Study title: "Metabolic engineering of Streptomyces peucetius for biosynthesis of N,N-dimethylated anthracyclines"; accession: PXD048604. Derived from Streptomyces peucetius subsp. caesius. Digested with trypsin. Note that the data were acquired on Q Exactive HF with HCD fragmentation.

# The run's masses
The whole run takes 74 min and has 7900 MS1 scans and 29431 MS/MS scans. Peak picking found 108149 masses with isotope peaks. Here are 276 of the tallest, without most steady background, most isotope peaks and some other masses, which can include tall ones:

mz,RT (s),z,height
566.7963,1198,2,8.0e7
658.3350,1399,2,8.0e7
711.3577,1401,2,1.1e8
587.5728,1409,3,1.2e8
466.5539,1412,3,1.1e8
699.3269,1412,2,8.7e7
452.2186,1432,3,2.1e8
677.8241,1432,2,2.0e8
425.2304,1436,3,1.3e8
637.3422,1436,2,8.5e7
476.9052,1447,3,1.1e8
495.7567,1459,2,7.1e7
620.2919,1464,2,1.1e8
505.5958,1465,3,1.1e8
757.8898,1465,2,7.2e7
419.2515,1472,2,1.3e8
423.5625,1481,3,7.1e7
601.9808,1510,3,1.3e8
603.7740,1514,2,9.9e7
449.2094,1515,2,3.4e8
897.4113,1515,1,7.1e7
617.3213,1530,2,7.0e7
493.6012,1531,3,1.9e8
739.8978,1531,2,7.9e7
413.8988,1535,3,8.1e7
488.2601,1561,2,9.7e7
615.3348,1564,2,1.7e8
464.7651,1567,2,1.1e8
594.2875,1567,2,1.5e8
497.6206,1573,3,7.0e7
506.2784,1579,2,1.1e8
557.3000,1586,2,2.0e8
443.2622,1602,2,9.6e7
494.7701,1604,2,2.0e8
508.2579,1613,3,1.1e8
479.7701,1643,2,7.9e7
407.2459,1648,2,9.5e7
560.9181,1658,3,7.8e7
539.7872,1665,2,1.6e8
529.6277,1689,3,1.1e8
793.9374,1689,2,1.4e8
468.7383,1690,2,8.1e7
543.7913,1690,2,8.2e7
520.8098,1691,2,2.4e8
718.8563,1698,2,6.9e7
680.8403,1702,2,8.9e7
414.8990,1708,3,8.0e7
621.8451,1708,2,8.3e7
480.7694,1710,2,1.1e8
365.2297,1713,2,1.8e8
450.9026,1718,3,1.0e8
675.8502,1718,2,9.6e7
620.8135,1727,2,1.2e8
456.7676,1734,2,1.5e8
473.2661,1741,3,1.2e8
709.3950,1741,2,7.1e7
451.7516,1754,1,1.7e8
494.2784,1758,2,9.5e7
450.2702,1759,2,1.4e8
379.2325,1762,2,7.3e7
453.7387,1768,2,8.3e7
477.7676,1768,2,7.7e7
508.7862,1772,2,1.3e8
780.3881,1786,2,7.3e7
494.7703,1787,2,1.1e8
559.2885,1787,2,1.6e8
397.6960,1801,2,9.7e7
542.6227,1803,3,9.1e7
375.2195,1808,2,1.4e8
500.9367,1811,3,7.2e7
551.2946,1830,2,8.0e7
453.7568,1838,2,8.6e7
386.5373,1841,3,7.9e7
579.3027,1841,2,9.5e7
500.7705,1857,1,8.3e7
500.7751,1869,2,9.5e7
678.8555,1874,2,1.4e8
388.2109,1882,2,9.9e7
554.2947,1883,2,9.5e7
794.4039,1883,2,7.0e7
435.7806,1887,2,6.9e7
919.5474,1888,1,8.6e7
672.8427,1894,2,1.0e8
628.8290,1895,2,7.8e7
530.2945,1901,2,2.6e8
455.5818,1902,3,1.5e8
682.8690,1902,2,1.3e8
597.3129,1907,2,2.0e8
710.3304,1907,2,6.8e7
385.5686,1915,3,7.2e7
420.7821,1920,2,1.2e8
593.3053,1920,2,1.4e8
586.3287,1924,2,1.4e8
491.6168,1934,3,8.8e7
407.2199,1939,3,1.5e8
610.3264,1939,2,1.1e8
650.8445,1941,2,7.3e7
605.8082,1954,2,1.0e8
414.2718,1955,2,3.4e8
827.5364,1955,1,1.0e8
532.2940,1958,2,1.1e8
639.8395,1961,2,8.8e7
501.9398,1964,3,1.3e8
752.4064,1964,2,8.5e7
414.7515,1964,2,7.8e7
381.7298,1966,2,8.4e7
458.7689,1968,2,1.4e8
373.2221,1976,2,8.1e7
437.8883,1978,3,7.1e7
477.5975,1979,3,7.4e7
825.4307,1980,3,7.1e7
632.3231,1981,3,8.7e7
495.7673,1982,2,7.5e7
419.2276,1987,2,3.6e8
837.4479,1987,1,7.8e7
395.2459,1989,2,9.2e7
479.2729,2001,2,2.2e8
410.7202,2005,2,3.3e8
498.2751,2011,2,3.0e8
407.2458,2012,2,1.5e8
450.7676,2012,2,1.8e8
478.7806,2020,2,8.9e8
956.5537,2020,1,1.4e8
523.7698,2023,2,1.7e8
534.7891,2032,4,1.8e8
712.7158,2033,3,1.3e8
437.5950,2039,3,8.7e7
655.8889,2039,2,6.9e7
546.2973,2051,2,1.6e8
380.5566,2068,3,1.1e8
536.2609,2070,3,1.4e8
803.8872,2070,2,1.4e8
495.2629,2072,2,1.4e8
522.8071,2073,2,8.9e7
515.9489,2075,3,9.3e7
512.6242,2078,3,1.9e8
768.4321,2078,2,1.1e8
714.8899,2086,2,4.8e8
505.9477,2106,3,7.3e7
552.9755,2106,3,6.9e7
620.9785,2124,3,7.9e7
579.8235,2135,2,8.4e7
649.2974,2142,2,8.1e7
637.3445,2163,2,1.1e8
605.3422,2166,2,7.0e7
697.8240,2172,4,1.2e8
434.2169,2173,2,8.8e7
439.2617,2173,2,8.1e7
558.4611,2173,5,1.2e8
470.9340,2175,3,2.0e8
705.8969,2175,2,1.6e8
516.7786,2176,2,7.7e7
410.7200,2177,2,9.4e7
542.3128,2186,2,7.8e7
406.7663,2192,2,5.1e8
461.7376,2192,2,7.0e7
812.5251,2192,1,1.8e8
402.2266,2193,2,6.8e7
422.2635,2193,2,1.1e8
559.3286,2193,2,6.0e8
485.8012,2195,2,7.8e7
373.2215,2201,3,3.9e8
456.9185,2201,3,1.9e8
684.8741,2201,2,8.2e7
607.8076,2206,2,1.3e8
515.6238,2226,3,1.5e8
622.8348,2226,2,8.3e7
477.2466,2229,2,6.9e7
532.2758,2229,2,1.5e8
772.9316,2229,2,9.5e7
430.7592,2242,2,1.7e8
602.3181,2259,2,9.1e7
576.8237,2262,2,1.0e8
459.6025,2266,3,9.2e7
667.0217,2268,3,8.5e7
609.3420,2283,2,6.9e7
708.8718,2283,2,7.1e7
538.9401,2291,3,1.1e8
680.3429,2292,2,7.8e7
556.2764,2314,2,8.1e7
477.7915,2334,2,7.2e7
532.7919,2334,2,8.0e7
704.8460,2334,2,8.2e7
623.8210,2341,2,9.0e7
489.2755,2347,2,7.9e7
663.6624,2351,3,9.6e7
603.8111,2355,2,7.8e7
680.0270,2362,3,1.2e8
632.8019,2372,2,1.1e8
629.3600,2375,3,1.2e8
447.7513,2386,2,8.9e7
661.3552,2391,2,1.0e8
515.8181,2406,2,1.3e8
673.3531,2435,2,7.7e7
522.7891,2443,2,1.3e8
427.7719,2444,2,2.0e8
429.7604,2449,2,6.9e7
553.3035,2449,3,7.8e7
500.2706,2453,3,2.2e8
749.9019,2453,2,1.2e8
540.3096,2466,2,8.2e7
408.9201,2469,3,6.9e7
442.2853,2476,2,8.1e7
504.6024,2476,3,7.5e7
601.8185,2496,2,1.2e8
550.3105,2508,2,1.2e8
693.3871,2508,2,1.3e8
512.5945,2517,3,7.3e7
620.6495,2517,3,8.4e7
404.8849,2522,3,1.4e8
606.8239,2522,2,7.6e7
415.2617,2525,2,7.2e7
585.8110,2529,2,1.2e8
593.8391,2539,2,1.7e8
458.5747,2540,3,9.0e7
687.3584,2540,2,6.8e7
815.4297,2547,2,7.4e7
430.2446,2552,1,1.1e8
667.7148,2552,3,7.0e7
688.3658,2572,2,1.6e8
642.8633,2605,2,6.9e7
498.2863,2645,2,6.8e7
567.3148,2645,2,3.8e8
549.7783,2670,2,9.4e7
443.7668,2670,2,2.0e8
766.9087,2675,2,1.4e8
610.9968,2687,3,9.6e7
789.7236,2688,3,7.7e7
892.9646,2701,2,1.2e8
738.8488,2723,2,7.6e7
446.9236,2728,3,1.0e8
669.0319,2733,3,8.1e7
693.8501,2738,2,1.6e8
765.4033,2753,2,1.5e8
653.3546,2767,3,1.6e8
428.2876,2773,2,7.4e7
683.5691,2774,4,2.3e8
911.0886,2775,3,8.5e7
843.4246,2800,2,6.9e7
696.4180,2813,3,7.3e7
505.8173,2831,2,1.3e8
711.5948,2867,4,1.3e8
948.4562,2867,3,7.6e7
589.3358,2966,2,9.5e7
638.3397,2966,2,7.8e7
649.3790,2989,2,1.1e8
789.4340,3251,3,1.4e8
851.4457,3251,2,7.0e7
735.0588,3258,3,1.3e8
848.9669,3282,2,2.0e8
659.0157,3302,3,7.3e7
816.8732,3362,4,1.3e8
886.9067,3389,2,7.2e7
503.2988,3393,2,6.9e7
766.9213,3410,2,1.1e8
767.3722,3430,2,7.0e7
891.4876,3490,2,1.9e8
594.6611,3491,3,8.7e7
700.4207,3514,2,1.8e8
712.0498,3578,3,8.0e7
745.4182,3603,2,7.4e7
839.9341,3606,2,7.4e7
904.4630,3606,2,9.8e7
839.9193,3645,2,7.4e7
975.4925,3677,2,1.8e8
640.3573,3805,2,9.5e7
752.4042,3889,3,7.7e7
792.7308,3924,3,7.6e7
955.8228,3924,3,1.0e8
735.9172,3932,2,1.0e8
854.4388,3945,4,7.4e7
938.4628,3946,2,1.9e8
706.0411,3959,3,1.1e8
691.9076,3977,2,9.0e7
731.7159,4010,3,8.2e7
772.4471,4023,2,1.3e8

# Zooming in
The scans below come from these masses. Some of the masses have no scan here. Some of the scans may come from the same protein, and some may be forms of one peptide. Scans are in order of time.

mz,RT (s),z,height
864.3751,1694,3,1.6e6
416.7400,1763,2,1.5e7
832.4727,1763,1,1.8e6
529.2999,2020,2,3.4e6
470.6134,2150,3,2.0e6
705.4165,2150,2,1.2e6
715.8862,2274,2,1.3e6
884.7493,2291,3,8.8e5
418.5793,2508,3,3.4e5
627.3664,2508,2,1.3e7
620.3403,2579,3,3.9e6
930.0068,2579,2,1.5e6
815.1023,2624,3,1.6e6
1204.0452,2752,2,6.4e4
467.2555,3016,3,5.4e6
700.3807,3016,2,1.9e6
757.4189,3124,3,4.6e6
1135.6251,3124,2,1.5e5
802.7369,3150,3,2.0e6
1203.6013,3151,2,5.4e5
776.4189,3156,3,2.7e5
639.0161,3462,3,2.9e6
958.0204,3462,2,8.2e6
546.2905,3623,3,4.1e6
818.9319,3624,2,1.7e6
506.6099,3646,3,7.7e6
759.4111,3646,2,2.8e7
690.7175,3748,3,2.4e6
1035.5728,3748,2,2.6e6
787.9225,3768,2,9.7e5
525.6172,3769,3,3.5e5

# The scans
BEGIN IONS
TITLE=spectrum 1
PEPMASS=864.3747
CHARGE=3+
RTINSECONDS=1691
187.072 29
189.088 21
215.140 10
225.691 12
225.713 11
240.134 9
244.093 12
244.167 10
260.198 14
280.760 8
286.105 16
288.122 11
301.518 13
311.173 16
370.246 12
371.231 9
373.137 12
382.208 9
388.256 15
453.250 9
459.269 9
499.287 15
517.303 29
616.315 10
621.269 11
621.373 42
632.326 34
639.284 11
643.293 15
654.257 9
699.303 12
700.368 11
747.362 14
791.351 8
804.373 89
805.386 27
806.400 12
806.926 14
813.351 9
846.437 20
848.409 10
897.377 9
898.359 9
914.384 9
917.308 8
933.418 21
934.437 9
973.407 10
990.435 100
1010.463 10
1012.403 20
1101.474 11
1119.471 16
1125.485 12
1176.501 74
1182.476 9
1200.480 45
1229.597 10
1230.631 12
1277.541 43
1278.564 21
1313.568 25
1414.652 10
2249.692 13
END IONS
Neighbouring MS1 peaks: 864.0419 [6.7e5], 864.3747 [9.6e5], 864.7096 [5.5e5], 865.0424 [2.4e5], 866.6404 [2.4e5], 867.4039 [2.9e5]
Peak identities: 187.072 GE internal, 189.088 b2, 215.140 LT internal, 244.093 GEG internal, 260.198 y2, 286.105 b3-H2O, 288.122 TGE internal, 370.246 y3-H2O, 371.231 y3-NH3, 373.137 DEQ internal, 388.256 y3, 499.287 y4-H2O, 517.303 y4, 632.326 y5, 639.284 y12++, 699.303 b14-NH3++, 747.362 y6, 804.373 y7, 813.351 b8, 914.384 b9, 933.418 y8, 973.407 y9-NH3, 990.435 y9, 1101.474 y10-H2O, 1119.471 y10, 1176.501 y11, 1182.476 b12-H2O, 1200.480 b12, 1277.541 y12, 1313.568 b13
Shortlist:
- STDGSVEHTGDNLTGEGEGDDEQIK isolated at M+1, probability 99%

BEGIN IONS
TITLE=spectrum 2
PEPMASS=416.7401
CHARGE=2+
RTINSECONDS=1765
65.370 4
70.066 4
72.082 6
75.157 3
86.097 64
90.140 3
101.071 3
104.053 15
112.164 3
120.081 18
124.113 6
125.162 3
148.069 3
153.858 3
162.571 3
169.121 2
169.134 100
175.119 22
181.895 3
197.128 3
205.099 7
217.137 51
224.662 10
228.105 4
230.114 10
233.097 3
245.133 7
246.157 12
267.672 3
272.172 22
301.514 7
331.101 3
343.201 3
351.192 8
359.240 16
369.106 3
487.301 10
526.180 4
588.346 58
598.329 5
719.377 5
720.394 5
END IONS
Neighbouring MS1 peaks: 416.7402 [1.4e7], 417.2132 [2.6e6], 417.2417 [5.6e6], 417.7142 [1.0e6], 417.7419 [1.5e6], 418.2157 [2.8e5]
Peak identities: 86.097 imm. L/I, 101.071 imm. Q, 104.053 imm. M, 175.119 y1, 205.099 MT-CO internal, 217.137 a2, 230.114 TQ internal, 233.097 MT internal, 245.133 b2, 246.157 y2, 351.192 y6-H2O++, 359.240 y3, 487.301 y4, 588.346 y5, 719.377 y6
Shortlist:
- LMTQLAR, probability 99%

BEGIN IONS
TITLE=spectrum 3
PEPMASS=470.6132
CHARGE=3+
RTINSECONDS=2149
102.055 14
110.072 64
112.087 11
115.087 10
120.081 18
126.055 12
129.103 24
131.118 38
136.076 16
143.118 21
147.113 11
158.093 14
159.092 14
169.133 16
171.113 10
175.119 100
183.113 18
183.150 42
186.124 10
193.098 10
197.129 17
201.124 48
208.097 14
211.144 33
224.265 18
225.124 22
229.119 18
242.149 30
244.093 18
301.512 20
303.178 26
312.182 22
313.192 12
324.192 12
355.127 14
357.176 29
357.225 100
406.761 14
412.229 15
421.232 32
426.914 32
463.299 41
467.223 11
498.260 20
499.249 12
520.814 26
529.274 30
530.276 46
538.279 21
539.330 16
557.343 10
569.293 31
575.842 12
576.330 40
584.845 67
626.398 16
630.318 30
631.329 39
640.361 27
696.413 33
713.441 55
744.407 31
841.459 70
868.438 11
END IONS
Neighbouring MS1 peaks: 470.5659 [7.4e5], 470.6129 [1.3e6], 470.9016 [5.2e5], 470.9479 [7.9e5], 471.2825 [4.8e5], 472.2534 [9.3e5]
Peak identities: 112.087 imm. R-NH3, 158.093 y1-NH3, 175.119 y1, 225.124 b2-NH3, 242.149 b2, 357.176 QDL internal, 357.225 y6++, 406.761 y7++, 463.299 y8++, 467.223 b4-H2O, 520.814 y9++, 539.330 PVSVR internal, 575.842 y10-H2O++, 576.330 y10-NH3++, 584.845 y10++, 640.361 y11-NH3++, 696.413 y6-NH3, 713.441 y6
Shortlist:
- IQQDLVPVSVRR, probability 99%

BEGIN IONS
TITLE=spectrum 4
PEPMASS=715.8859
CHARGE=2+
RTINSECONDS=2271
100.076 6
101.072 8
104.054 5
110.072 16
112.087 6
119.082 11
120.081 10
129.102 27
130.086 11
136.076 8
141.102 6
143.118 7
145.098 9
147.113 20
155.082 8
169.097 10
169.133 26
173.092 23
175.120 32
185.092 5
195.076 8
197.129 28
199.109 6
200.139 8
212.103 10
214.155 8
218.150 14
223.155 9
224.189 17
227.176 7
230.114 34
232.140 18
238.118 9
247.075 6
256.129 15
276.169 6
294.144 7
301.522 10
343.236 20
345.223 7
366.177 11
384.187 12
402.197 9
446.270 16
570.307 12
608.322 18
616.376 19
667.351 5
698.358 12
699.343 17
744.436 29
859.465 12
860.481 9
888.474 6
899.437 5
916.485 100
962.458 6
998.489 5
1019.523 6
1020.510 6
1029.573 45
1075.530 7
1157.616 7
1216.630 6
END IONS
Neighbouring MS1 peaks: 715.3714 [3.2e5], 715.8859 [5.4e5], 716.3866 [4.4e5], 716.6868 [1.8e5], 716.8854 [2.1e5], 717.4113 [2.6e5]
Peak identities: 101.072 imm. Q, 112.087 imm. R-NH3, 145.098 a2, 155.082 b2-H2O, 173.092 b2, 175.120 y1, 212.103 TQ-H2O internal, 230.114 TQ internal, 232.140 y2, 256.129 b3-H2O, 345.223 y3, 384.187 b4-H2O, 402.197 b4, 446.270 y4, 570.307 y11-H2O++, 616.376 y6, 744.436 y7, 859.465 y8, 916.485 y9, 1029.573 y10, 1157.616 y11
Shortlist:
- ATTQIGDQGLTLGR, probability 99%

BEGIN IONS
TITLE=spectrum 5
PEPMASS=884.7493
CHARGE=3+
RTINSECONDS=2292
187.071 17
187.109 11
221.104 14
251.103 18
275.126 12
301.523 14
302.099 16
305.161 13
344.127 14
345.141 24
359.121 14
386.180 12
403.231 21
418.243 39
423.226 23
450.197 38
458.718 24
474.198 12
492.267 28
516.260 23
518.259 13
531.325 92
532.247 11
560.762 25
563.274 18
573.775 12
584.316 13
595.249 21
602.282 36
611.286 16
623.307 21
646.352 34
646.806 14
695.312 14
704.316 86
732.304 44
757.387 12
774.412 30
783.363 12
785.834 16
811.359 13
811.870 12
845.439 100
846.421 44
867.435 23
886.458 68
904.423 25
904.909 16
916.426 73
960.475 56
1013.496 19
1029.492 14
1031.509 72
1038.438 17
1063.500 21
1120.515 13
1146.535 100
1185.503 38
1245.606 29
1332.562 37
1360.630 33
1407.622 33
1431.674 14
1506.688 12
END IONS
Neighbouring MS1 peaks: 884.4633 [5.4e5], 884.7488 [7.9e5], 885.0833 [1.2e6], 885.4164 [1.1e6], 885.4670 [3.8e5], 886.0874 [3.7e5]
Peak identities: -
Shortlist: no confident match

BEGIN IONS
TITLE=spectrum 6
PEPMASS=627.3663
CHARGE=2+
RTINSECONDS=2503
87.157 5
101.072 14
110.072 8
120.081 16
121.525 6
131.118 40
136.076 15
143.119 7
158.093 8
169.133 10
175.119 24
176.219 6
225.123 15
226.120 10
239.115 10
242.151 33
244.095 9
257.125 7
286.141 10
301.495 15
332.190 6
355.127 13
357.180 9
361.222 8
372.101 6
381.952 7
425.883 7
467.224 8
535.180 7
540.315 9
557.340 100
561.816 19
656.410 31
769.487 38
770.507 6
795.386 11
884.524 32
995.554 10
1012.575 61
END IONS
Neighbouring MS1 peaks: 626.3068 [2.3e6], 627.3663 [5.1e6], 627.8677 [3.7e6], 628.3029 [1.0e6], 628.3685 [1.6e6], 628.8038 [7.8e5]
Relative to scan 3, the neutral mass is about 156.10 Da lighter. Shared peaks include that scan's b2 and y1. Moved by the same mass: scan 3's y6 to 557.340 (y5 here).
Peak identities: 101.072 imm. Q, 158.093 y1-NH3, 175.119 y1, 225.123 b2-NH3, 242.151 b2, 244.095 QD internal, 257.125 QQ internal, 357.180 QDL internal, 361.222 y3, 467.224 b4-H2O, 540.315 y5-NH3, 557.340 y5, 561.816 y10-H2O++, 656.410 y6, 769.487 y7, 884.524 y8, 995.554 y9-NH3, 1012.575 y9
Shortlist:
- IQQDLVPVSVR, probability 99%

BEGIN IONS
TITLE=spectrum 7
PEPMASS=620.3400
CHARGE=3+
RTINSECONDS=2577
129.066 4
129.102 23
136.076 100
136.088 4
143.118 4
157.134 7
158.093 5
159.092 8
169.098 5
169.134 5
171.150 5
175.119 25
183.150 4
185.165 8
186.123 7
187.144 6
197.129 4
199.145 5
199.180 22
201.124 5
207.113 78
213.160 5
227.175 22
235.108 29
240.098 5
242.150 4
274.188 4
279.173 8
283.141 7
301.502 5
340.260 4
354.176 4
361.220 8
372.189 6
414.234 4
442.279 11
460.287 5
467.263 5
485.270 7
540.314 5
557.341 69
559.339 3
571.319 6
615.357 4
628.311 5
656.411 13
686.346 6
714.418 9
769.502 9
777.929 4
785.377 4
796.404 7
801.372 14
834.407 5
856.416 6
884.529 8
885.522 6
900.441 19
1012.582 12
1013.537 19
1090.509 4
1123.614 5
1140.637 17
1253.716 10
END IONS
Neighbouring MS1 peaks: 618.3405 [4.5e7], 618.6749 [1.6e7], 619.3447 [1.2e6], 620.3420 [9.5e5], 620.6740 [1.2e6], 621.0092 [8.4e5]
Against scan 6, the neutral mass is about 605.28 Da heavier. The peaks in common include scan 6's y1, y3, y5, y6, y7, y8 and y9.
Peak identities: 136.076 imm. Y, 158.093 y1-NH3, 169.134 VP-CO internal, 175.119 y1, 185.165 LV-CO internal, 186.123 GK internal, 197.129 VP internal, 207.113 a2, 213.160 LV internal, 235.108 b2, 242.150 IQ internal, 274.188 y2, 279.173 y5++, 361.220 y3, 372.189 ADGK internal, 414.234 DGKI internal, 442.279 y4-H2O, 460.287 y4, 540.314 y5-NH3, 557.341 y5, 656.411 y6, 769.502 y7, 884.529 y8, 1012.582 y9, 1090.509 b10, 1123.614 y10-NH3, 1140.637 y10, 1253.716 y11
Shortlist:
- AYADGKIQQDLVPVSVR, probability 99%

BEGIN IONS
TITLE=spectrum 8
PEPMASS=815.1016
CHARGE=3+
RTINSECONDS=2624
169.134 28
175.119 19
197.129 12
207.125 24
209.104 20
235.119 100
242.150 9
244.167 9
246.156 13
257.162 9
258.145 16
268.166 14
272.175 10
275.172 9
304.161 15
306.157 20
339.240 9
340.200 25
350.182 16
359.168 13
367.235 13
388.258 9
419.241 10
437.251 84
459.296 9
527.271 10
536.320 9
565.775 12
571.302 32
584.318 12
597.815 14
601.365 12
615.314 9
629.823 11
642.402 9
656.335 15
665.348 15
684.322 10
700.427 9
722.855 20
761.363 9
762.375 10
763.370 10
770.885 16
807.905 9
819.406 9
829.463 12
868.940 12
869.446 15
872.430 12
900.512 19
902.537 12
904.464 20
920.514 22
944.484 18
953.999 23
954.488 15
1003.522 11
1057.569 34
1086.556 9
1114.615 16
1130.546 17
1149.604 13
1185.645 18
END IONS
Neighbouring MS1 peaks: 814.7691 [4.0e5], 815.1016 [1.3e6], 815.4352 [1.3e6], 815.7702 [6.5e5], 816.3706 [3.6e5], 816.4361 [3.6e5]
Peak identities: 268.166 b3, 306.157 PHA internal, 339.240 a4, 340.200 y3, 367.235 b4, 419.241 y4-H2O, 437.251 y4, 536.320 y5, 597.815 b11++, 770.885 b14++, 819.406 b15++, 868.940 b16++, 869.446 b16++ isotope, 902.537 y9, 904.464 b17++, 920.514 b9, 953.999 b18++, 1003.522 b19++, 1057.569 b10, 1149.604 y11
Shortlist:
- IGPVTHAMIHHVSC(+57.02)PVAVVPHAL isolated at M+1, probability 99%

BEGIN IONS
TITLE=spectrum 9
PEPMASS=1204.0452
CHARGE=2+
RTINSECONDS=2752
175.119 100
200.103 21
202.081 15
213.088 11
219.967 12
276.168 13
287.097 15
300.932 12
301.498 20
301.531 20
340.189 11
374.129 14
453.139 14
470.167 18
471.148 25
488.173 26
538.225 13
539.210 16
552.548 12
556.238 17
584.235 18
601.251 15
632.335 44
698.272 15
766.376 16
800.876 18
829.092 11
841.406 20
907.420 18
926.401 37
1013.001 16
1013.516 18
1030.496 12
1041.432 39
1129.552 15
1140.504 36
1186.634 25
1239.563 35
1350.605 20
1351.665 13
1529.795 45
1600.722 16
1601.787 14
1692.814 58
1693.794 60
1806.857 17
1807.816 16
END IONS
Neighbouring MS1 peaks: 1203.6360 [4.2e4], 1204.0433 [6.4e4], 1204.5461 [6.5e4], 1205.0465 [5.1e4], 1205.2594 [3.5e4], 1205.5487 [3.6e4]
Peak identities: 202.081 b2, 276.168 y2-H2O, 287.097 GND internal, 374.129 SGND internal, 470.167 b5-H2O, 471.148 b5-NH3, 488.173 b5, 584.235 b6-NH3, 601.251 b6, 698.272 b7-NH3, 766.376 y8, 926.401 y9, 1041.432 y10, 1140.504 y11, 1239.563 y12, 1350.605 y13-NH3, 1692.814 y16, 1806.857 y17
Shortlist:
- NSGNDINPDLQVVDC(+57.02)GGSEAAFK, probability 90%

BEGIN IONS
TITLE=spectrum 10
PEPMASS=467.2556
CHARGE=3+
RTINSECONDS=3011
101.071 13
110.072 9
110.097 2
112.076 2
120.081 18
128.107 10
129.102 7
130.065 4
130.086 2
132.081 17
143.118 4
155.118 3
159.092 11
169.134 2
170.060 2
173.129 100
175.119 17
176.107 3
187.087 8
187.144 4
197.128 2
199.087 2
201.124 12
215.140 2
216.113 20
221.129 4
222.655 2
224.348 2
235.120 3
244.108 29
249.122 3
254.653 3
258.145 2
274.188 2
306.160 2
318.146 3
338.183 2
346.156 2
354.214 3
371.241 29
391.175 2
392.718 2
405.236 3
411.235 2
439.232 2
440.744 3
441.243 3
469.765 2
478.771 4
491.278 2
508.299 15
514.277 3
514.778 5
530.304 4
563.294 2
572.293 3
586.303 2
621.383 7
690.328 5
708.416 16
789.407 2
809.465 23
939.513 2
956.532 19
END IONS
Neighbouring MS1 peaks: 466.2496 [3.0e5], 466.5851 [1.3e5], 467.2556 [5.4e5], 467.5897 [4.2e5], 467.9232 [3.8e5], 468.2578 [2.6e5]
Peak identities: 110.072 imm. H, 120.081 imm. F, 159.092 imm. W, 169.134 PV-CO internal, 173.129 a2, 175.119 y1, 197.128 PV internal, 201.124 b2, 216.113 GW-CO internal, 221.129 FT-CO internal, 235.120 HP internal, 244.108 GW internal, 249.122 FT internal, 254.653 y4++, 258.145 b3, 274.188 y2, 338.183 SLH internal, 354.214 y3-NH3, 371.241 y3, 391.175 GWF internal, 405.236 y7++, 439.232 TSLH internal, 469.765 y8-H2O++, 478.771 y8++, 491.278 y4-NH3, 508.299 y4, 563.294 y9-NH3++, 621.383 y5, 708.416 y6, 809.465 y7, 939.513 y8-NH3, 956.532 y8
Shortlist:
- TVGWFTSLHPVR, probability 99%

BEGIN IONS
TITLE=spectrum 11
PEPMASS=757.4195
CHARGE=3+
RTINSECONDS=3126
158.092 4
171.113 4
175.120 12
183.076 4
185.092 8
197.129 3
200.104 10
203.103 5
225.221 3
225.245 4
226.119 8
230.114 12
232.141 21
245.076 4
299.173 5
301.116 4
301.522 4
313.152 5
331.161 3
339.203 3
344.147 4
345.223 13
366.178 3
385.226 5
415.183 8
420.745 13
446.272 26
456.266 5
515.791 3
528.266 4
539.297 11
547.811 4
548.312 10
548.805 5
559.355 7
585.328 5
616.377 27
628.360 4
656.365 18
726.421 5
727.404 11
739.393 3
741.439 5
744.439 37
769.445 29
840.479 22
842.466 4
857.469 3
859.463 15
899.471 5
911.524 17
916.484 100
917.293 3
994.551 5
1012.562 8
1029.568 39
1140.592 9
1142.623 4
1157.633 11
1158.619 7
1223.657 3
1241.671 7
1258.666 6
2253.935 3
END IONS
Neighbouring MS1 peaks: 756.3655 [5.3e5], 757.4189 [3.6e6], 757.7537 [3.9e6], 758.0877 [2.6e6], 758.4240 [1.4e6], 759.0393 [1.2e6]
Against scan 4, the neutral mass is about 839.48 Da heavier. Shared peaks include scan 4's y3, y4, y6, y7, y8, y9, y10 and y11. Moved by the same mass: scan 4's b2 to 1012.562 (b10 here), b4 to 1241.671 (b12 here).
Peak identities: 158.092 y1-NH3, 171.113 VA internal, 175.120 y1, 185.092 TT-H2O internal, 203.103 TT internal, 230.114 TQ internal, 232.141 y2, 245.076 DE internal, 299.173 QIG internal, 301.116 GDQ internal, 313.152 TTQ-H2O internal, 331.161 TTQ internal, 339.203 b3-H2O, 344.147 DEV internal, 345.223 y3, 385.226 b7++, 415.183 DEVA internal, 420.745 b8++, 446.272 y4, 456.266 b9++, 548.312 b11-H2O++, 548.805 b11-NH3++, 559.355 y5, 585.328 b5, 616.377 y6, 656.365 b6, 726.421 y7-H2O, 727.404 y7-NH3, 744.439 y7, 769.445 b7, 840.479 b8, 859.463 y8, 899.471 y9-NH3, 911.524 b9, 916.484 y9, 994.551 b10-H2O, 1012.562 b10, 1029.568 y10, 1140.592 y11-NH3, 1157.633 y11, 1223.657 b12-H2O, 1241.671 b12, 1258.666 y12
Shortlist:
- KIDEVAIAATTQIGDQGLTLGR, probability 99%

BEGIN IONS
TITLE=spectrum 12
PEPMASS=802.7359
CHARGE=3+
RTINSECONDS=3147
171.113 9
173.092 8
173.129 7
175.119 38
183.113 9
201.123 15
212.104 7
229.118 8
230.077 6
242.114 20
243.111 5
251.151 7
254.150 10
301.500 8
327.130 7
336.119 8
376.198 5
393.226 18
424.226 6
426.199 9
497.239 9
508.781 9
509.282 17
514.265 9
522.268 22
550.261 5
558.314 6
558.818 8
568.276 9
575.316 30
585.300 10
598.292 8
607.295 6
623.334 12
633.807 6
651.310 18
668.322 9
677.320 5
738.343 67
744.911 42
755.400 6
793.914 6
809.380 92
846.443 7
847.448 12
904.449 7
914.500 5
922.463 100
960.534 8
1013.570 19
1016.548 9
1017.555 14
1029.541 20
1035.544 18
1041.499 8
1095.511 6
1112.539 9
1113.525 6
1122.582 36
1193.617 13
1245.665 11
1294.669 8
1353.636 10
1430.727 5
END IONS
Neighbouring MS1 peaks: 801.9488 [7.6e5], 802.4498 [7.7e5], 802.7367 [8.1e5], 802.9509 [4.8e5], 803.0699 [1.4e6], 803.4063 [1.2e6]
Peak identities: 171.113 GL internal, 173.092 TA internal, 173.129 a2, 175.119 y1, 183.113 b2-H2O, 201.123 b2, 230.077 ND internal, 243.111 AGN internal, 254.150 b3-H2O, 376.198 y3-NH3, 393.226 y3, 426.199 b5-NH3, 497.239 b6-NH3, 514.265 b6, 522.268 y4, 568.276 b7-NH3, 585.300 b7, 651.310 y5, 738.343 y6, 755.400 b9, 809.380 y7, 904.449 y8-H2O, 922.463 y8, 1035.544 y9, 1041.499 b12, 1095.511 b13-NH3, 1112.539 b13, 1122.582 y10, 1193.617 y11, 1294.669 y12, 1353.636 b16-H2O
Shortlist:
- VTAGNAAGLNDGATASIIASEEFAR, probability 99%

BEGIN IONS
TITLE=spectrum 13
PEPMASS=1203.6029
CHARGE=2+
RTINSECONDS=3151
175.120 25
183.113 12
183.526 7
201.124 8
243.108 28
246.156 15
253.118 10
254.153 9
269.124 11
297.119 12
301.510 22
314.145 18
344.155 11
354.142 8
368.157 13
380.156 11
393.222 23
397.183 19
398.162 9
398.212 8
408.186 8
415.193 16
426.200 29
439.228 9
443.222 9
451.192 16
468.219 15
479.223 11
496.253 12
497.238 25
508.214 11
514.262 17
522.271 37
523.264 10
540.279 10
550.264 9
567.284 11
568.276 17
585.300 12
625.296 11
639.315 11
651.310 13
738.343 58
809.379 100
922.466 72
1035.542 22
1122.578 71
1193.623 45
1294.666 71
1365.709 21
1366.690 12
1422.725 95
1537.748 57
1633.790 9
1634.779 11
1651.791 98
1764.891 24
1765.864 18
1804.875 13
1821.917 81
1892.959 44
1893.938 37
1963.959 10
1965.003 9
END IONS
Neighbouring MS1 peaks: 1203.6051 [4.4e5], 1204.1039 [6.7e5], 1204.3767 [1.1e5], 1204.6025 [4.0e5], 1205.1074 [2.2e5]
Same neutral mass as scan 12, at another charge and at about the same time. Shared peaks include scan 12's y5, y6, y7, y8, y9, y10, y11 and y12.
Peak identities: 175.120 y1, 183.113 b2-H2O, 201.124 b2, 243.108 AGN internal, 246.156 y2, 254.153 b3-H2O, 314.145 AGNA internal, 344.155 TAGN internal, 393.222 y3, 426.200 b5-NH3, 443.222 b5, 496.253 b6-H2O, 497.238 b6-NH3, 514.262 b6, 522.271 y4, 567.284 b7-H2O, 568.276 b7-NH3, 585.300 b7, 625.296 b8-NH3, 639.315 y12-NH3++, 651.310 y5, 738.343 y6, 809.379 y7, 922.466 y8, 1035.542 y9, 1122.578 y10, 1193.623 y11, 1294.666 y12, 1365.709 y13, 1422.725 y14, 1537.748 y15, 1633.790 y16-H2O, 1634.779 y16-NH3, 1651.791 y16, 1764.891 y17, 1804.875 y18-NH3, 1821.917 y18, 1892.959 y19, 1963.959 y20
Shortlist:
- VTAGNAAGLNDGATASIIASEEFAR, probability 99%

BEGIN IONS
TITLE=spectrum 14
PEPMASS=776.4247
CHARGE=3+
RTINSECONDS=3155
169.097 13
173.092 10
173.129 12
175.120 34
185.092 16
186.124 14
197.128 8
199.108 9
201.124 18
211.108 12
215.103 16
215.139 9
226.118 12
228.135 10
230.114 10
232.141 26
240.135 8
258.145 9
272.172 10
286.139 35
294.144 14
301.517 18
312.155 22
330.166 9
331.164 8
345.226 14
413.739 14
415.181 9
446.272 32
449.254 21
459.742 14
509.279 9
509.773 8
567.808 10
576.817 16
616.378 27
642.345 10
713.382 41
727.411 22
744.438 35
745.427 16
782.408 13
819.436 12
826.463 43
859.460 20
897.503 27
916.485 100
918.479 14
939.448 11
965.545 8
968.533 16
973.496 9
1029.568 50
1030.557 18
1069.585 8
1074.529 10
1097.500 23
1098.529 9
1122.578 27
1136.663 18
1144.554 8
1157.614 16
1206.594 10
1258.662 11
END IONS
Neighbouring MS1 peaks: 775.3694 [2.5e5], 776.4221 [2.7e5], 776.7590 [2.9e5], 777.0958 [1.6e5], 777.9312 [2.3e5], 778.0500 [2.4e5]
Against scan 11, this peptide measures about 57.02 Da heavier. Shared peaks include that scan's y4, y6, y7, y8, y9, y10, y11 and y12. Moved by the same mass, divided by the ion's charge: scan 11's b5 to 642.345, b6 to 713.382, b7 to 826.463, b7++ to 413.739, b8 to 897.503.
Peak identities: 173.092 AT internal, 175.120 y1, 186.124 b1, 197.128 LT-H2O internal, 199.108 b3-NH3++, 215.139 LT internal, 230.114 TQ internal, 232.141 y2, 286.139 IGD internal, 331.164 TTQ internal, 345.226 y3, 413.739 b7++, 415.181 DEVA internal, 446.272 y4, 449.254 b8++, 576.817 b11-H2O++, 616.378 y6, 642.345 b5, 713.382 b6, 727.411 y7-NH3, 744.438 y7, 826.463 b7, 859.460 y8, 897.503 b8, 916.485 y9, 968.533 b9, 1029.568 y10, 1069.585 b10, 1157.614 y11, 1258.662 y12
Shortlist:
- (+57.02)-KIDEVAIAATTQIGDQGLTLGR, probability 65%
- K(+57.02)IDEVAIAATTQIGDQGLTLGR, probability 25%
The site of the modification is ambiguous.

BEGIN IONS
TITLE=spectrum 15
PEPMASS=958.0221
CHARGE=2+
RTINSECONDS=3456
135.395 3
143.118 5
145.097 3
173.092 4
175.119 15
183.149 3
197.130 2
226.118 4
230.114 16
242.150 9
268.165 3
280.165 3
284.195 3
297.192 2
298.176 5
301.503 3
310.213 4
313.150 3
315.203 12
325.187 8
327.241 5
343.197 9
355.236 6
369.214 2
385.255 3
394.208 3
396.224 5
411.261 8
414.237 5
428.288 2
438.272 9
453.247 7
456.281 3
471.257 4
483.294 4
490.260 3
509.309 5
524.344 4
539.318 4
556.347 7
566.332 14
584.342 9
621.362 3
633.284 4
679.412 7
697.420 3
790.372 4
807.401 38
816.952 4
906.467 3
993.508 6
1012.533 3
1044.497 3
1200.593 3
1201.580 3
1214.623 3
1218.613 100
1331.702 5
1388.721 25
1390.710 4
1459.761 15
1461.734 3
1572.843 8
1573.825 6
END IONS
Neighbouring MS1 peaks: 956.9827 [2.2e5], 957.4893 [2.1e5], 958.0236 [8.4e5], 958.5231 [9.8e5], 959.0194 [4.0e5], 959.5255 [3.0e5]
Peak identities: 145.097 a2, 173.092 b2, 175.119 y1, 197.130 VP internal, 226.118 PQ internal, 230.114 b3, 242.150 AGI internal, 268.165 GLP internal, 284.195 GIL internal, 313.150 PQS internal, 315.203 a4, 325.187 b4-H2O, 343.197 b4, 355.236 AGIL internal, 396.224 GLPQ internal, 428.288 a5, 438.272 b5-H2O, 456.281 b5, 490.260 y4, 509.309 b6-H2O, 556.347 a7, 566.332 b7-H2O, 584.342 b7, 633.284 PGYSID internal, 679.412 b8-H2O, 697.420 b8, 790.372 y7-NH3, 807.401 y7, 906.467 y8, 993.508 y9, 1200.593 y11-H2O, 1201.580 y11-NH3, 1218.613 y11, 1331.702 y12, 1388.721 y13, 1459.761 y14, 1572.843 y15
Shortlist:
- TAGILAGLPQSVPGYSIDR, probability 99%

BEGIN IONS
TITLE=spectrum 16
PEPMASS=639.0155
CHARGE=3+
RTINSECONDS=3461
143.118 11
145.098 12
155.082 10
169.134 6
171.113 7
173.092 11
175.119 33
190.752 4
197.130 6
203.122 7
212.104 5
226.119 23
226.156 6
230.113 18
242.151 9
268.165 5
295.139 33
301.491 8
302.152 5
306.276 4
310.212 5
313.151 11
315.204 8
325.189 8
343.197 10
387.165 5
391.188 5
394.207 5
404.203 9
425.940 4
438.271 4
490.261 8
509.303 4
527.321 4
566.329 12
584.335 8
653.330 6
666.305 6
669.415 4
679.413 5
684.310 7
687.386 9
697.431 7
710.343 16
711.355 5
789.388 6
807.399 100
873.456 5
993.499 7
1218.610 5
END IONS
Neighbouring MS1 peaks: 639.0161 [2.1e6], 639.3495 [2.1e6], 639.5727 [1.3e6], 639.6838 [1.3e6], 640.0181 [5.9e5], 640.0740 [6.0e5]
The same neutral mass as scan 15, in a different charge state and at about the same time. Recurring here: scan 15's b4, b7, b8, y1, y4, y7, y9 and y11.
Peak identities: 143.118 GI-CO internal, 145.098 a2, 155.082 b2-H2O, 169.134 VP-CO internal, 171.113 GI internal, 173.092 b2, 175.119 y1, 197.130 VP internal, 212.104 b3-H2O, 226.119 PQ internal, 230.113 b3, 242.151 AGI internal, 268.165 GLP internal, 295.139 PQS-H2O internal, 313.151 PQS internal, 315.204 a4, 325.189 b4-H2O, 343.197 b4, 404.203 y7++, 438.271 b5-H2O, 490.261 y4, 509.303 b6-H2O, 527.321 b6, 566.329 b7-H2O, 584.335 b7, 653.330 y5, 679.413 b8-H2O, 697.431 b8, 710.343 y6, 789.388 y7-H2O, 807.399 y7, 993.499 y9, 1218.610 y11
Shortlist:
- TAGILAGLPQSVPGYSIDR, probability 99%

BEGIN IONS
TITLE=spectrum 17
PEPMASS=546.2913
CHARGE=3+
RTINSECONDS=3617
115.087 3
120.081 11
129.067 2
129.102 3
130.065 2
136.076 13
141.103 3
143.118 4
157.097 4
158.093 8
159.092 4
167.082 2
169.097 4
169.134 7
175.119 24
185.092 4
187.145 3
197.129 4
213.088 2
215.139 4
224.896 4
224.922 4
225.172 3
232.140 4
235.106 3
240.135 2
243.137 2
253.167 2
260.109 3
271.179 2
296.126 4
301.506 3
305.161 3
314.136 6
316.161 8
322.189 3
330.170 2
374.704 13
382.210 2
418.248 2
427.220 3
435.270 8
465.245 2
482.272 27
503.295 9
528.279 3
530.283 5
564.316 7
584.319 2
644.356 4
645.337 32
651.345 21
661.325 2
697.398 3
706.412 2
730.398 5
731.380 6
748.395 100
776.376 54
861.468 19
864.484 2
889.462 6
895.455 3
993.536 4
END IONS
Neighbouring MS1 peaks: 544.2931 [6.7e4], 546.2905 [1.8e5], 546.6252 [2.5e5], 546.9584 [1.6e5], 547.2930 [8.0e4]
Peak identities: 120.081 imm. F, 136.076 imm. Y, 157.097 PS-CO internal, 158.093 y1-NH3, 167.082 PS-H2O internal, 175.119 y1, 185.092 PS internal, 213.088 PD internal, 253.167 b2-NH3, 296.126 PSE-H2O internal, 305.161 y2-NH3, 314.136 PSE internal, 322.189 y2, 374.704 y6++, 418.248 y3-NH3, 427.220 IPSE internal, 435.270 y3, 465.245 b4-NH3, 482.272 b4, 528.279 b9-H2O++, 564.316 y4, 645.337 b5, 651.345 y5, 730.398 y6-H2O, 731.380 y6-NH3, 748.395 y6, 776.376 b6, 861.468 a7, 889.462 b7
Shortlist:
- RLPDYMIPSELFR, probability 99%

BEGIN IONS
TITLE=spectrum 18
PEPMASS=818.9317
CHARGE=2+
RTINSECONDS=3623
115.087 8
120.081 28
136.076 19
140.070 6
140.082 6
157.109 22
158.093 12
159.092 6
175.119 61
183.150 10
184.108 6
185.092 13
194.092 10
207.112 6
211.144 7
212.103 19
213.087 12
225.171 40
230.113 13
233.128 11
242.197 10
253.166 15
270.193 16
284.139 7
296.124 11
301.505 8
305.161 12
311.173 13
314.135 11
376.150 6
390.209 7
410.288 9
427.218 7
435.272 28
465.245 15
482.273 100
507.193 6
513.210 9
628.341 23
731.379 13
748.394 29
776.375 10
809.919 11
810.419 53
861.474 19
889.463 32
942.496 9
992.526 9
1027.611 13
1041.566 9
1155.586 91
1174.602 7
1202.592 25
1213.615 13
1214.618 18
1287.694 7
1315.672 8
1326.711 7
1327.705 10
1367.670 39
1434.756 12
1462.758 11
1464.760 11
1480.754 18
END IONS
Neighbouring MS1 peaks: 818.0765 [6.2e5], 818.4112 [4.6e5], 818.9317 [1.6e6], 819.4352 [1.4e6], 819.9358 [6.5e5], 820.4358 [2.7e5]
The same neutral mass as scan 17, at another charge and at about the same time. Recurring here: scan 17's b4, b6, b7, y1, y3 and y6.
Peak identities: 120.081 imm. F, 136.076 imm. Y, 157.109 y1-H2O, 158.093 y1-NH3, 175.119 y1, 183.150 LP-CO internal, 185.092 PS internal, 211.144 LP internal, 213.087 PD internal, 242.197 a2, 253.166 b2-NH3, 270.193 b2, 296.124 PSE-H2O internal, 305.161 y2-NH3, 314.135 PSE internal, 376.150 PDY internal, 427.218 IPSE internal, 435.272 y3, 465.245 b4-NH3, 482.273 b4, 507.193 PDYM internal, 731.379 y6-NH3, 748.394 y6, 776.375 b6, 809.919 precursor-H2O++, 810.419 precursor-NH3++, 889.463 b7, 992.526 y8, 1155.586 y9, 1174.602 a10, 1202.592 b10, 1315.672 b11, 1367.670 y11, 1480.754 y12
Shortlist:
- RLPDYMIPSELFR, probability 99%
Likely also present: QTVPWNDFHLGDVSNLPLNER, 3+, precursor 817.74. Ions: 230.113 b2, 628.341 y5, 942.496 y8, 1041.566 y9, 1213.615 y11, 1326.711 y12

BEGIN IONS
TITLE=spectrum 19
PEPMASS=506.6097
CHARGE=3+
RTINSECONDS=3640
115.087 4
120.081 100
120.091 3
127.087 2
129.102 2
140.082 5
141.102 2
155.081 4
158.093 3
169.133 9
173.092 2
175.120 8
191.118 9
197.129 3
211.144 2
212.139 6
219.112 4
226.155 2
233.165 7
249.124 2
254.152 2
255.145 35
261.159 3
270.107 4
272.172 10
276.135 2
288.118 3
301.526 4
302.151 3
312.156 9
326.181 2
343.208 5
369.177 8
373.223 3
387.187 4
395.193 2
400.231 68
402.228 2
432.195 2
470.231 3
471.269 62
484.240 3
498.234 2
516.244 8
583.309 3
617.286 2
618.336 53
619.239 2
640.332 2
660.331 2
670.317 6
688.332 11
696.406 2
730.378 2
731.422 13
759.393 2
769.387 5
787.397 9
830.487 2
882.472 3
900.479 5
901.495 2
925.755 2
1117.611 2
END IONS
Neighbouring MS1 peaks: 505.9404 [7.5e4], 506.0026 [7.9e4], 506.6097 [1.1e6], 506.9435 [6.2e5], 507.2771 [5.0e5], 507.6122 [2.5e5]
Peak identities: 120.081 imm. F, 127.087 GP-CO internal, 155.081 GP internal, 158.093 y1-NH3, 169.133 PV-CO internal, 173.092 TA internal, 175.120 y1, 191.118 FA-CO internal, 197.129 PV internal, 219.112 FA internal, 233.165 LF-CO internal, 254.152 GPV internal, 255.145 y2-NH3, 261.159 LF internal, 270.107 DTA-H2O internal, 272.172 y2, 276.135 FAG internal, 288.118 DTA internal, 302.151 b3, 312.156 PVD internal, 326.181 y3-NH3, 343.208 y3, 369.177 GPVD internal, 387.187 VDTA internal, 400.231 y4, 471.269 y5, 484.240 PVDTA internal, 498.234 b5-H2O, 516.244 b5, 583.309 PVDTAV internal, 617.286 b6, 618.336 y6, 670.317 b7-H2O, 688.332 b7, 731.422 y7, 769.387 b8-H2O, 787.397 b8, 830.487 y8, 882.472 b9-H2O, 900.479 b9, 1117.611 y11
Shortlist:
- FGPVDTAVLFAGAPR, probability 99%

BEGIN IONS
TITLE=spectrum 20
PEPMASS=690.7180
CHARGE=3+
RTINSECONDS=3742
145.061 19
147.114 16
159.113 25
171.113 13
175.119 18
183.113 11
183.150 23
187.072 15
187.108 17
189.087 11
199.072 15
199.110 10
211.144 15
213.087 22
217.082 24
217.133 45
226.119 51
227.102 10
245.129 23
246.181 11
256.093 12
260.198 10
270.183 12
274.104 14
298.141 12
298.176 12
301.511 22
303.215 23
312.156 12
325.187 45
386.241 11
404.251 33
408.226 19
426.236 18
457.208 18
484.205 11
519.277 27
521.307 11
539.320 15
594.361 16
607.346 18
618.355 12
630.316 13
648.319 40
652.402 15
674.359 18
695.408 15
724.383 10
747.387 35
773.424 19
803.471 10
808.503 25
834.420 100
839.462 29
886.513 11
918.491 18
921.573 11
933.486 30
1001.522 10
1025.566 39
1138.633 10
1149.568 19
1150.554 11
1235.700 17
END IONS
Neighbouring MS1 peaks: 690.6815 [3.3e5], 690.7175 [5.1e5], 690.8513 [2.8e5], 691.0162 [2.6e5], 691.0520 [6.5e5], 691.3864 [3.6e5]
Peak identities: 147.114 y1, 171.113 b2, 246.181 y2, 256.093 DGT-H2O internal, 270.183 b3, 274.104 DGT internal, 325.187 VPQ internal, 386.241 y4-H2O, 404.251 y4, 426.236 PQVT internal, 519.277 y5, 539.320 PQVTL internal, 594.361 b6, 630.316 y6-H2O, 648.319 y6, 652.402 PQVTLL internal, 695.408 b7, 747.387 y7, 808.503 b8, 834.420 y8, 921.573 b9, 933.486 y9, 1149.568 y11
Shortlist:
- LGVPQVTLLSEVSVEDGTVK, probability 99%

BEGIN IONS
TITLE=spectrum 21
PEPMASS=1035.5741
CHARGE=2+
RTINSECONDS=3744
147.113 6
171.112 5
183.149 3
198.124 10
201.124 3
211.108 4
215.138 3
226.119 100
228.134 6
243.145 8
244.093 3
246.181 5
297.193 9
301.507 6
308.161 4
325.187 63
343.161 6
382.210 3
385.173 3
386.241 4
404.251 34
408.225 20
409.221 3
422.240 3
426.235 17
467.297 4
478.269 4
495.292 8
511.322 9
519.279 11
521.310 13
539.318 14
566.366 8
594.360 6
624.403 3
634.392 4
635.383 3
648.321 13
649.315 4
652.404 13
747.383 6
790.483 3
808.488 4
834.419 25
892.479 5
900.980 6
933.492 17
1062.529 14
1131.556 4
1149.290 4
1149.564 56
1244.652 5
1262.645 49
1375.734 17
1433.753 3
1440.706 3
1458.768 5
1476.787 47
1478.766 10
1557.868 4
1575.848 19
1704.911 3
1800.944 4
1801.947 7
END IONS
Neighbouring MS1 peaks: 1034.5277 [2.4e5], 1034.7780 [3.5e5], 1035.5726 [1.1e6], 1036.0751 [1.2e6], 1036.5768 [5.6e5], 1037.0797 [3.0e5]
The same neutral mass as scan 20, at another charge and at about the same time. Shared peaks include scan 20's y2, y4, y5, y6, y7, y8, y9 and y11.
Peak identities: 147.113 y1, 171.112 b2, 198.124 PQ-CO internal, 201.124 VT internal, 215.138 TL internal, 226.119 PQ internal, 228.134 QV internal, 246.181 y2, 325.187 VPQ internal, 382.210 GVPQ internal, 386.241 y4-H2O, 404.251 y4, 426.235 PQVT internal, 467.297 a5, 478.269 b5-NH3, 495.292 b5, 519.279 y5, 539.318 PQVTL internal, 566.366 a6, 594.360 b6, 648.321 y6, 652.404 PQVTLL internal, 747.383 y7, 790.483 b8-H2O, 808.488 b8, 834.419 y8, 892.479 y17-NH3++, 900.980 y17++, 933.492 y9, 1062.529 y10, 1131.556 y11-H2O, 1149.564 y11, 1262.645 y12, 1375.734 y13, 1458.768 y14-H2O, 1476.787 y14, 1575.848 y15, 1800.944 y17, 1801.947 y17 isotope
Shortlist:
- LGVPQVTLLSEVSVEDGTVK, probability 99%

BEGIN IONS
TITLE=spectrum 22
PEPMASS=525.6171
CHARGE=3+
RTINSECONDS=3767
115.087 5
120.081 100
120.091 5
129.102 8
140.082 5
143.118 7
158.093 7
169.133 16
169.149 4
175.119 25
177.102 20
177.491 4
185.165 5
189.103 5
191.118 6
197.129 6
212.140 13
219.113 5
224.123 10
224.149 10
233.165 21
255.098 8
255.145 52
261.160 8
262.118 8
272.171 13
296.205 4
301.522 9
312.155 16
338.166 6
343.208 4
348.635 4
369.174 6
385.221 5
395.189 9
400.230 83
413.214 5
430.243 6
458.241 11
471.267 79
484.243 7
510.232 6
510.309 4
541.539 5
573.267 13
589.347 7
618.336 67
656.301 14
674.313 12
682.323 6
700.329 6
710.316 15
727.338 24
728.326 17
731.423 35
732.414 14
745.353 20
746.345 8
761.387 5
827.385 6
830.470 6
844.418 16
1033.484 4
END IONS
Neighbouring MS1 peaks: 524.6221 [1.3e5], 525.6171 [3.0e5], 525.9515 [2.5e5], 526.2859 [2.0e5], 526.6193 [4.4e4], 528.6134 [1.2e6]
Relative to scan 19, this peptide measures about 57.02 Da heavier. The peaks in common include scan 19's y1, y2, y3, y4, y5, y6 and y7. Moved by the same mass: scan 19's b5 to 573.267, b6 to 674.313, b7 to 745.353, b8 to 844.418.
Peak identities: 120.081 imm. F, 158.093 y1-NH3, 169.133 PV-CO internal, 175.119 y1, 177.102 a1, 191.118 FA-CO internal, 197.129 PV internal, 219.113 FA internal, 233.165 LF-CO internal, 255.145 y2-NH3, 261.160 LF internal, 262.118 b2, 272.171 y2, 312.155 PVD internal, 343.208 y3, 369.174 GPVD internal, 400.230 y4, 430.243 a4, 458.241 b4, 471.267 y5, 484.243 PVDTA internal, 573.267 b5, 618.336 y6, 656.301 b6-H2O, 674.313 b6, 727.338 b7-H2O, 731.423 y7, 745.353 b7, 844.418 b8
Shortlist:
- (+57.02)-FGPVDTAVLFAGAPR, probability 70%
- something unlisted, probability 30%

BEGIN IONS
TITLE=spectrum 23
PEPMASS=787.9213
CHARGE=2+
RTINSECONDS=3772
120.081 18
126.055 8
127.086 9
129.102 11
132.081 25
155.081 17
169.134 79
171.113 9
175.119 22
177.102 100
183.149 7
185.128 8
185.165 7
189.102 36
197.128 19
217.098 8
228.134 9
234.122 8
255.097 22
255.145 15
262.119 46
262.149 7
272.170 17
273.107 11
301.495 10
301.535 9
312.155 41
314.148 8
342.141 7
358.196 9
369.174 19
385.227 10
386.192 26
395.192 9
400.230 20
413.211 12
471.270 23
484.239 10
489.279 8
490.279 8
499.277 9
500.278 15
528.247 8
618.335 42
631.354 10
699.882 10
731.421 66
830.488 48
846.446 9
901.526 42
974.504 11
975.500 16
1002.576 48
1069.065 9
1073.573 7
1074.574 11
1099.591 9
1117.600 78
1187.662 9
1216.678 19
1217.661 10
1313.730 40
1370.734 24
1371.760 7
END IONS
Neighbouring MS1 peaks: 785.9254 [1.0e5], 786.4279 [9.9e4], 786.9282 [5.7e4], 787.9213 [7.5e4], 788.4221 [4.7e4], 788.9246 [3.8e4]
Relative to scan 19, the neutral mass is about 57.02 Da heavier. Shared peaks include that scan's y1, y2, y4, y5, y6, y7, y8 and y11.
Peak identities: 120.081 imm. F, 127.086 GP-CO internal, 155.081 GP internal, 169.134 PV-CO internal, 171.113 AV internal, 175.119 y1, 177.102 a1, 197.128 PV internal, 234.122 a2, 255.145 y2-NH3, 262.119 b2, 272.170 y2, 312.155 PVD internal, 369.174 GPVD internal, 400.230 y4, 471.270 y5, 484.239 PVDTA internal, 618.335 y6, 731.421 y7, 830.488 y8, 901.526 y9, 1002.576 y10, 1099.591 y11-H2O, 1117.600 y11, 1216.678 y12, 1313.730 y13, 1370.734 y14
Shortlist:
- (+57.02)-FGPVDTAVLFAGAPR, probability 85%
- something unlisted, probability 15%

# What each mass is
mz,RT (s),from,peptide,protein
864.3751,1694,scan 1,STDGSVEHTGDNLTGEGEGDDEQIK isolated at M+1,-
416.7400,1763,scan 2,LMTQLAR,Acetyl-CoA C-acyltransferase (A0ABY6IDP4)
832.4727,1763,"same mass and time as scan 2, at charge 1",LMTQLAR,Acetyl-CoA C-acyltransferase (A0ABY6IDP4)
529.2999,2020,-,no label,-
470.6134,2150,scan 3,IQQDLVPVSVRR,Acetyl-CoA C-acyltransferase (A0ABY6IDP4)
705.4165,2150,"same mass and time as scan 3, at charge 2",IQQDLVPVSVRR,Acetyl-CoA C-acyltransferase (A0ABY6IDP4)
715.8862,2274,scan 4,ATTQIGDQGLTLGR,Acetyl-CoA C-acyltransferase (A0ABY6IDP4)
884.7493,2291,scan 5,no label,-
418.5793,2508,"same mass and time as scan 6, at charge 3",IQQDLVPVSVR,Acetyl-CoA C-acyltransferase (A0ABY6IDP4)
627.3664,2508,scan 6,IQQDLVPVSVR,Acetyl-CoA C-acyltransferase (A0ABY6IDP4)
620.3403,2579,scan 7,AYADGKIQQDLVPVSVR,Acetyl-CoA C-acyltransferase (A0ABY6IDP4)
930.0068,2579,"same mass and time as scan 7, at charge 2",AYADGKIQQDLVPVSVR,Acetyl-CoA C-acyltransferase (A0ABY6IDP4)
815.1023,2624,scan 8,IGPVTHAMIHHVSC(+57.02)PVAVVPHAL isolated at M+1,-
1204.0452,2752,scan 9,NSGNDINPDLQVVDC(+57.02)GGSEAAFK,-
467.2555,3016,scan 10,TVGWFTSLHPVR,-
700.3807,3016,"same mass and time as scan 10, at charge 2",TVGWFTSLHPVR,-
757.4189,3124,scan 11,KIDEVAIAATTQIGDQGLTLGR,Acetyl-CoA C-acyltransferase (A0ABY6IDP4)
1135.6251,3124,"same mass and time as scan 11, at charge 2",KIDEVAIAATTQIGDQGLTLGR,Acetyl-CoA C-acyltransferase (A0ABY6IDP4)
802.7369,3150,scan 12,VTAGNAAGLNDGATASIIASEEFAR,Acetyl-CoA C-acyltransferase (A0ABY6IDP4)
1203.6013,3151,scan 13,VTAGNAAGLNDGATASIIASEEFAR,Acetyl-CoA C-acyltransferase (A0ABY6IDP4)
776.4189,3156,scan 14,(+57.02)-KIDEVAIAATTQIGDQGLTLGR (site uncertain),Acetyl-CoA C-acyltransferase (A0ABY6IDP4)
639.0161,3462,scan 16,TAGILAGLPQSVPGYSIDR,Acetyl-CoA C-acyltransferase (A0ABY6IDP4)
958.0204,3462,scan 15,TAGILAGLPQSVPGYSIDR,Acetyl-CoA C-acyltransferase (A0ABY6IDP4)
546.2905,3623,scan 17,RLPDYMIPSELFR,-
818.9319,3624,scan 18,RLPDYMIPSELFR,-
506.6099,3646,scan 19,FGPVDTAVLFAGAPR,-
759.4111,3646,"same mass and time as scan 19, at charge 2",FGPVDTAVLFAGAPR,-
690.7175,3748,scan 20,LGVPQVTLLSEVSVEDGTVK,-
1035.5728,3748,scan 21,LGVPQVTLLSEVSVEDGTVK,-
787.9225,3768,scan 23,(+57.02)-FGPVDTAVLFAGAPR,-
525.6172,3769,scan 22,(+57.02)-FGPVDTAVLFAGAPR (uncertain),-

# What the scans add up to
- Scans 2, 3, 4, 6, 7, 11, 12, 13, 14, 15 and 16: 8 peptides of Acetyl-CoA C-acyltransferase (OGH68_29140, A0ABY6IDP4). These scans cover residues 54-94, 187-204, 245-269 and 363-369 of its 408 residues.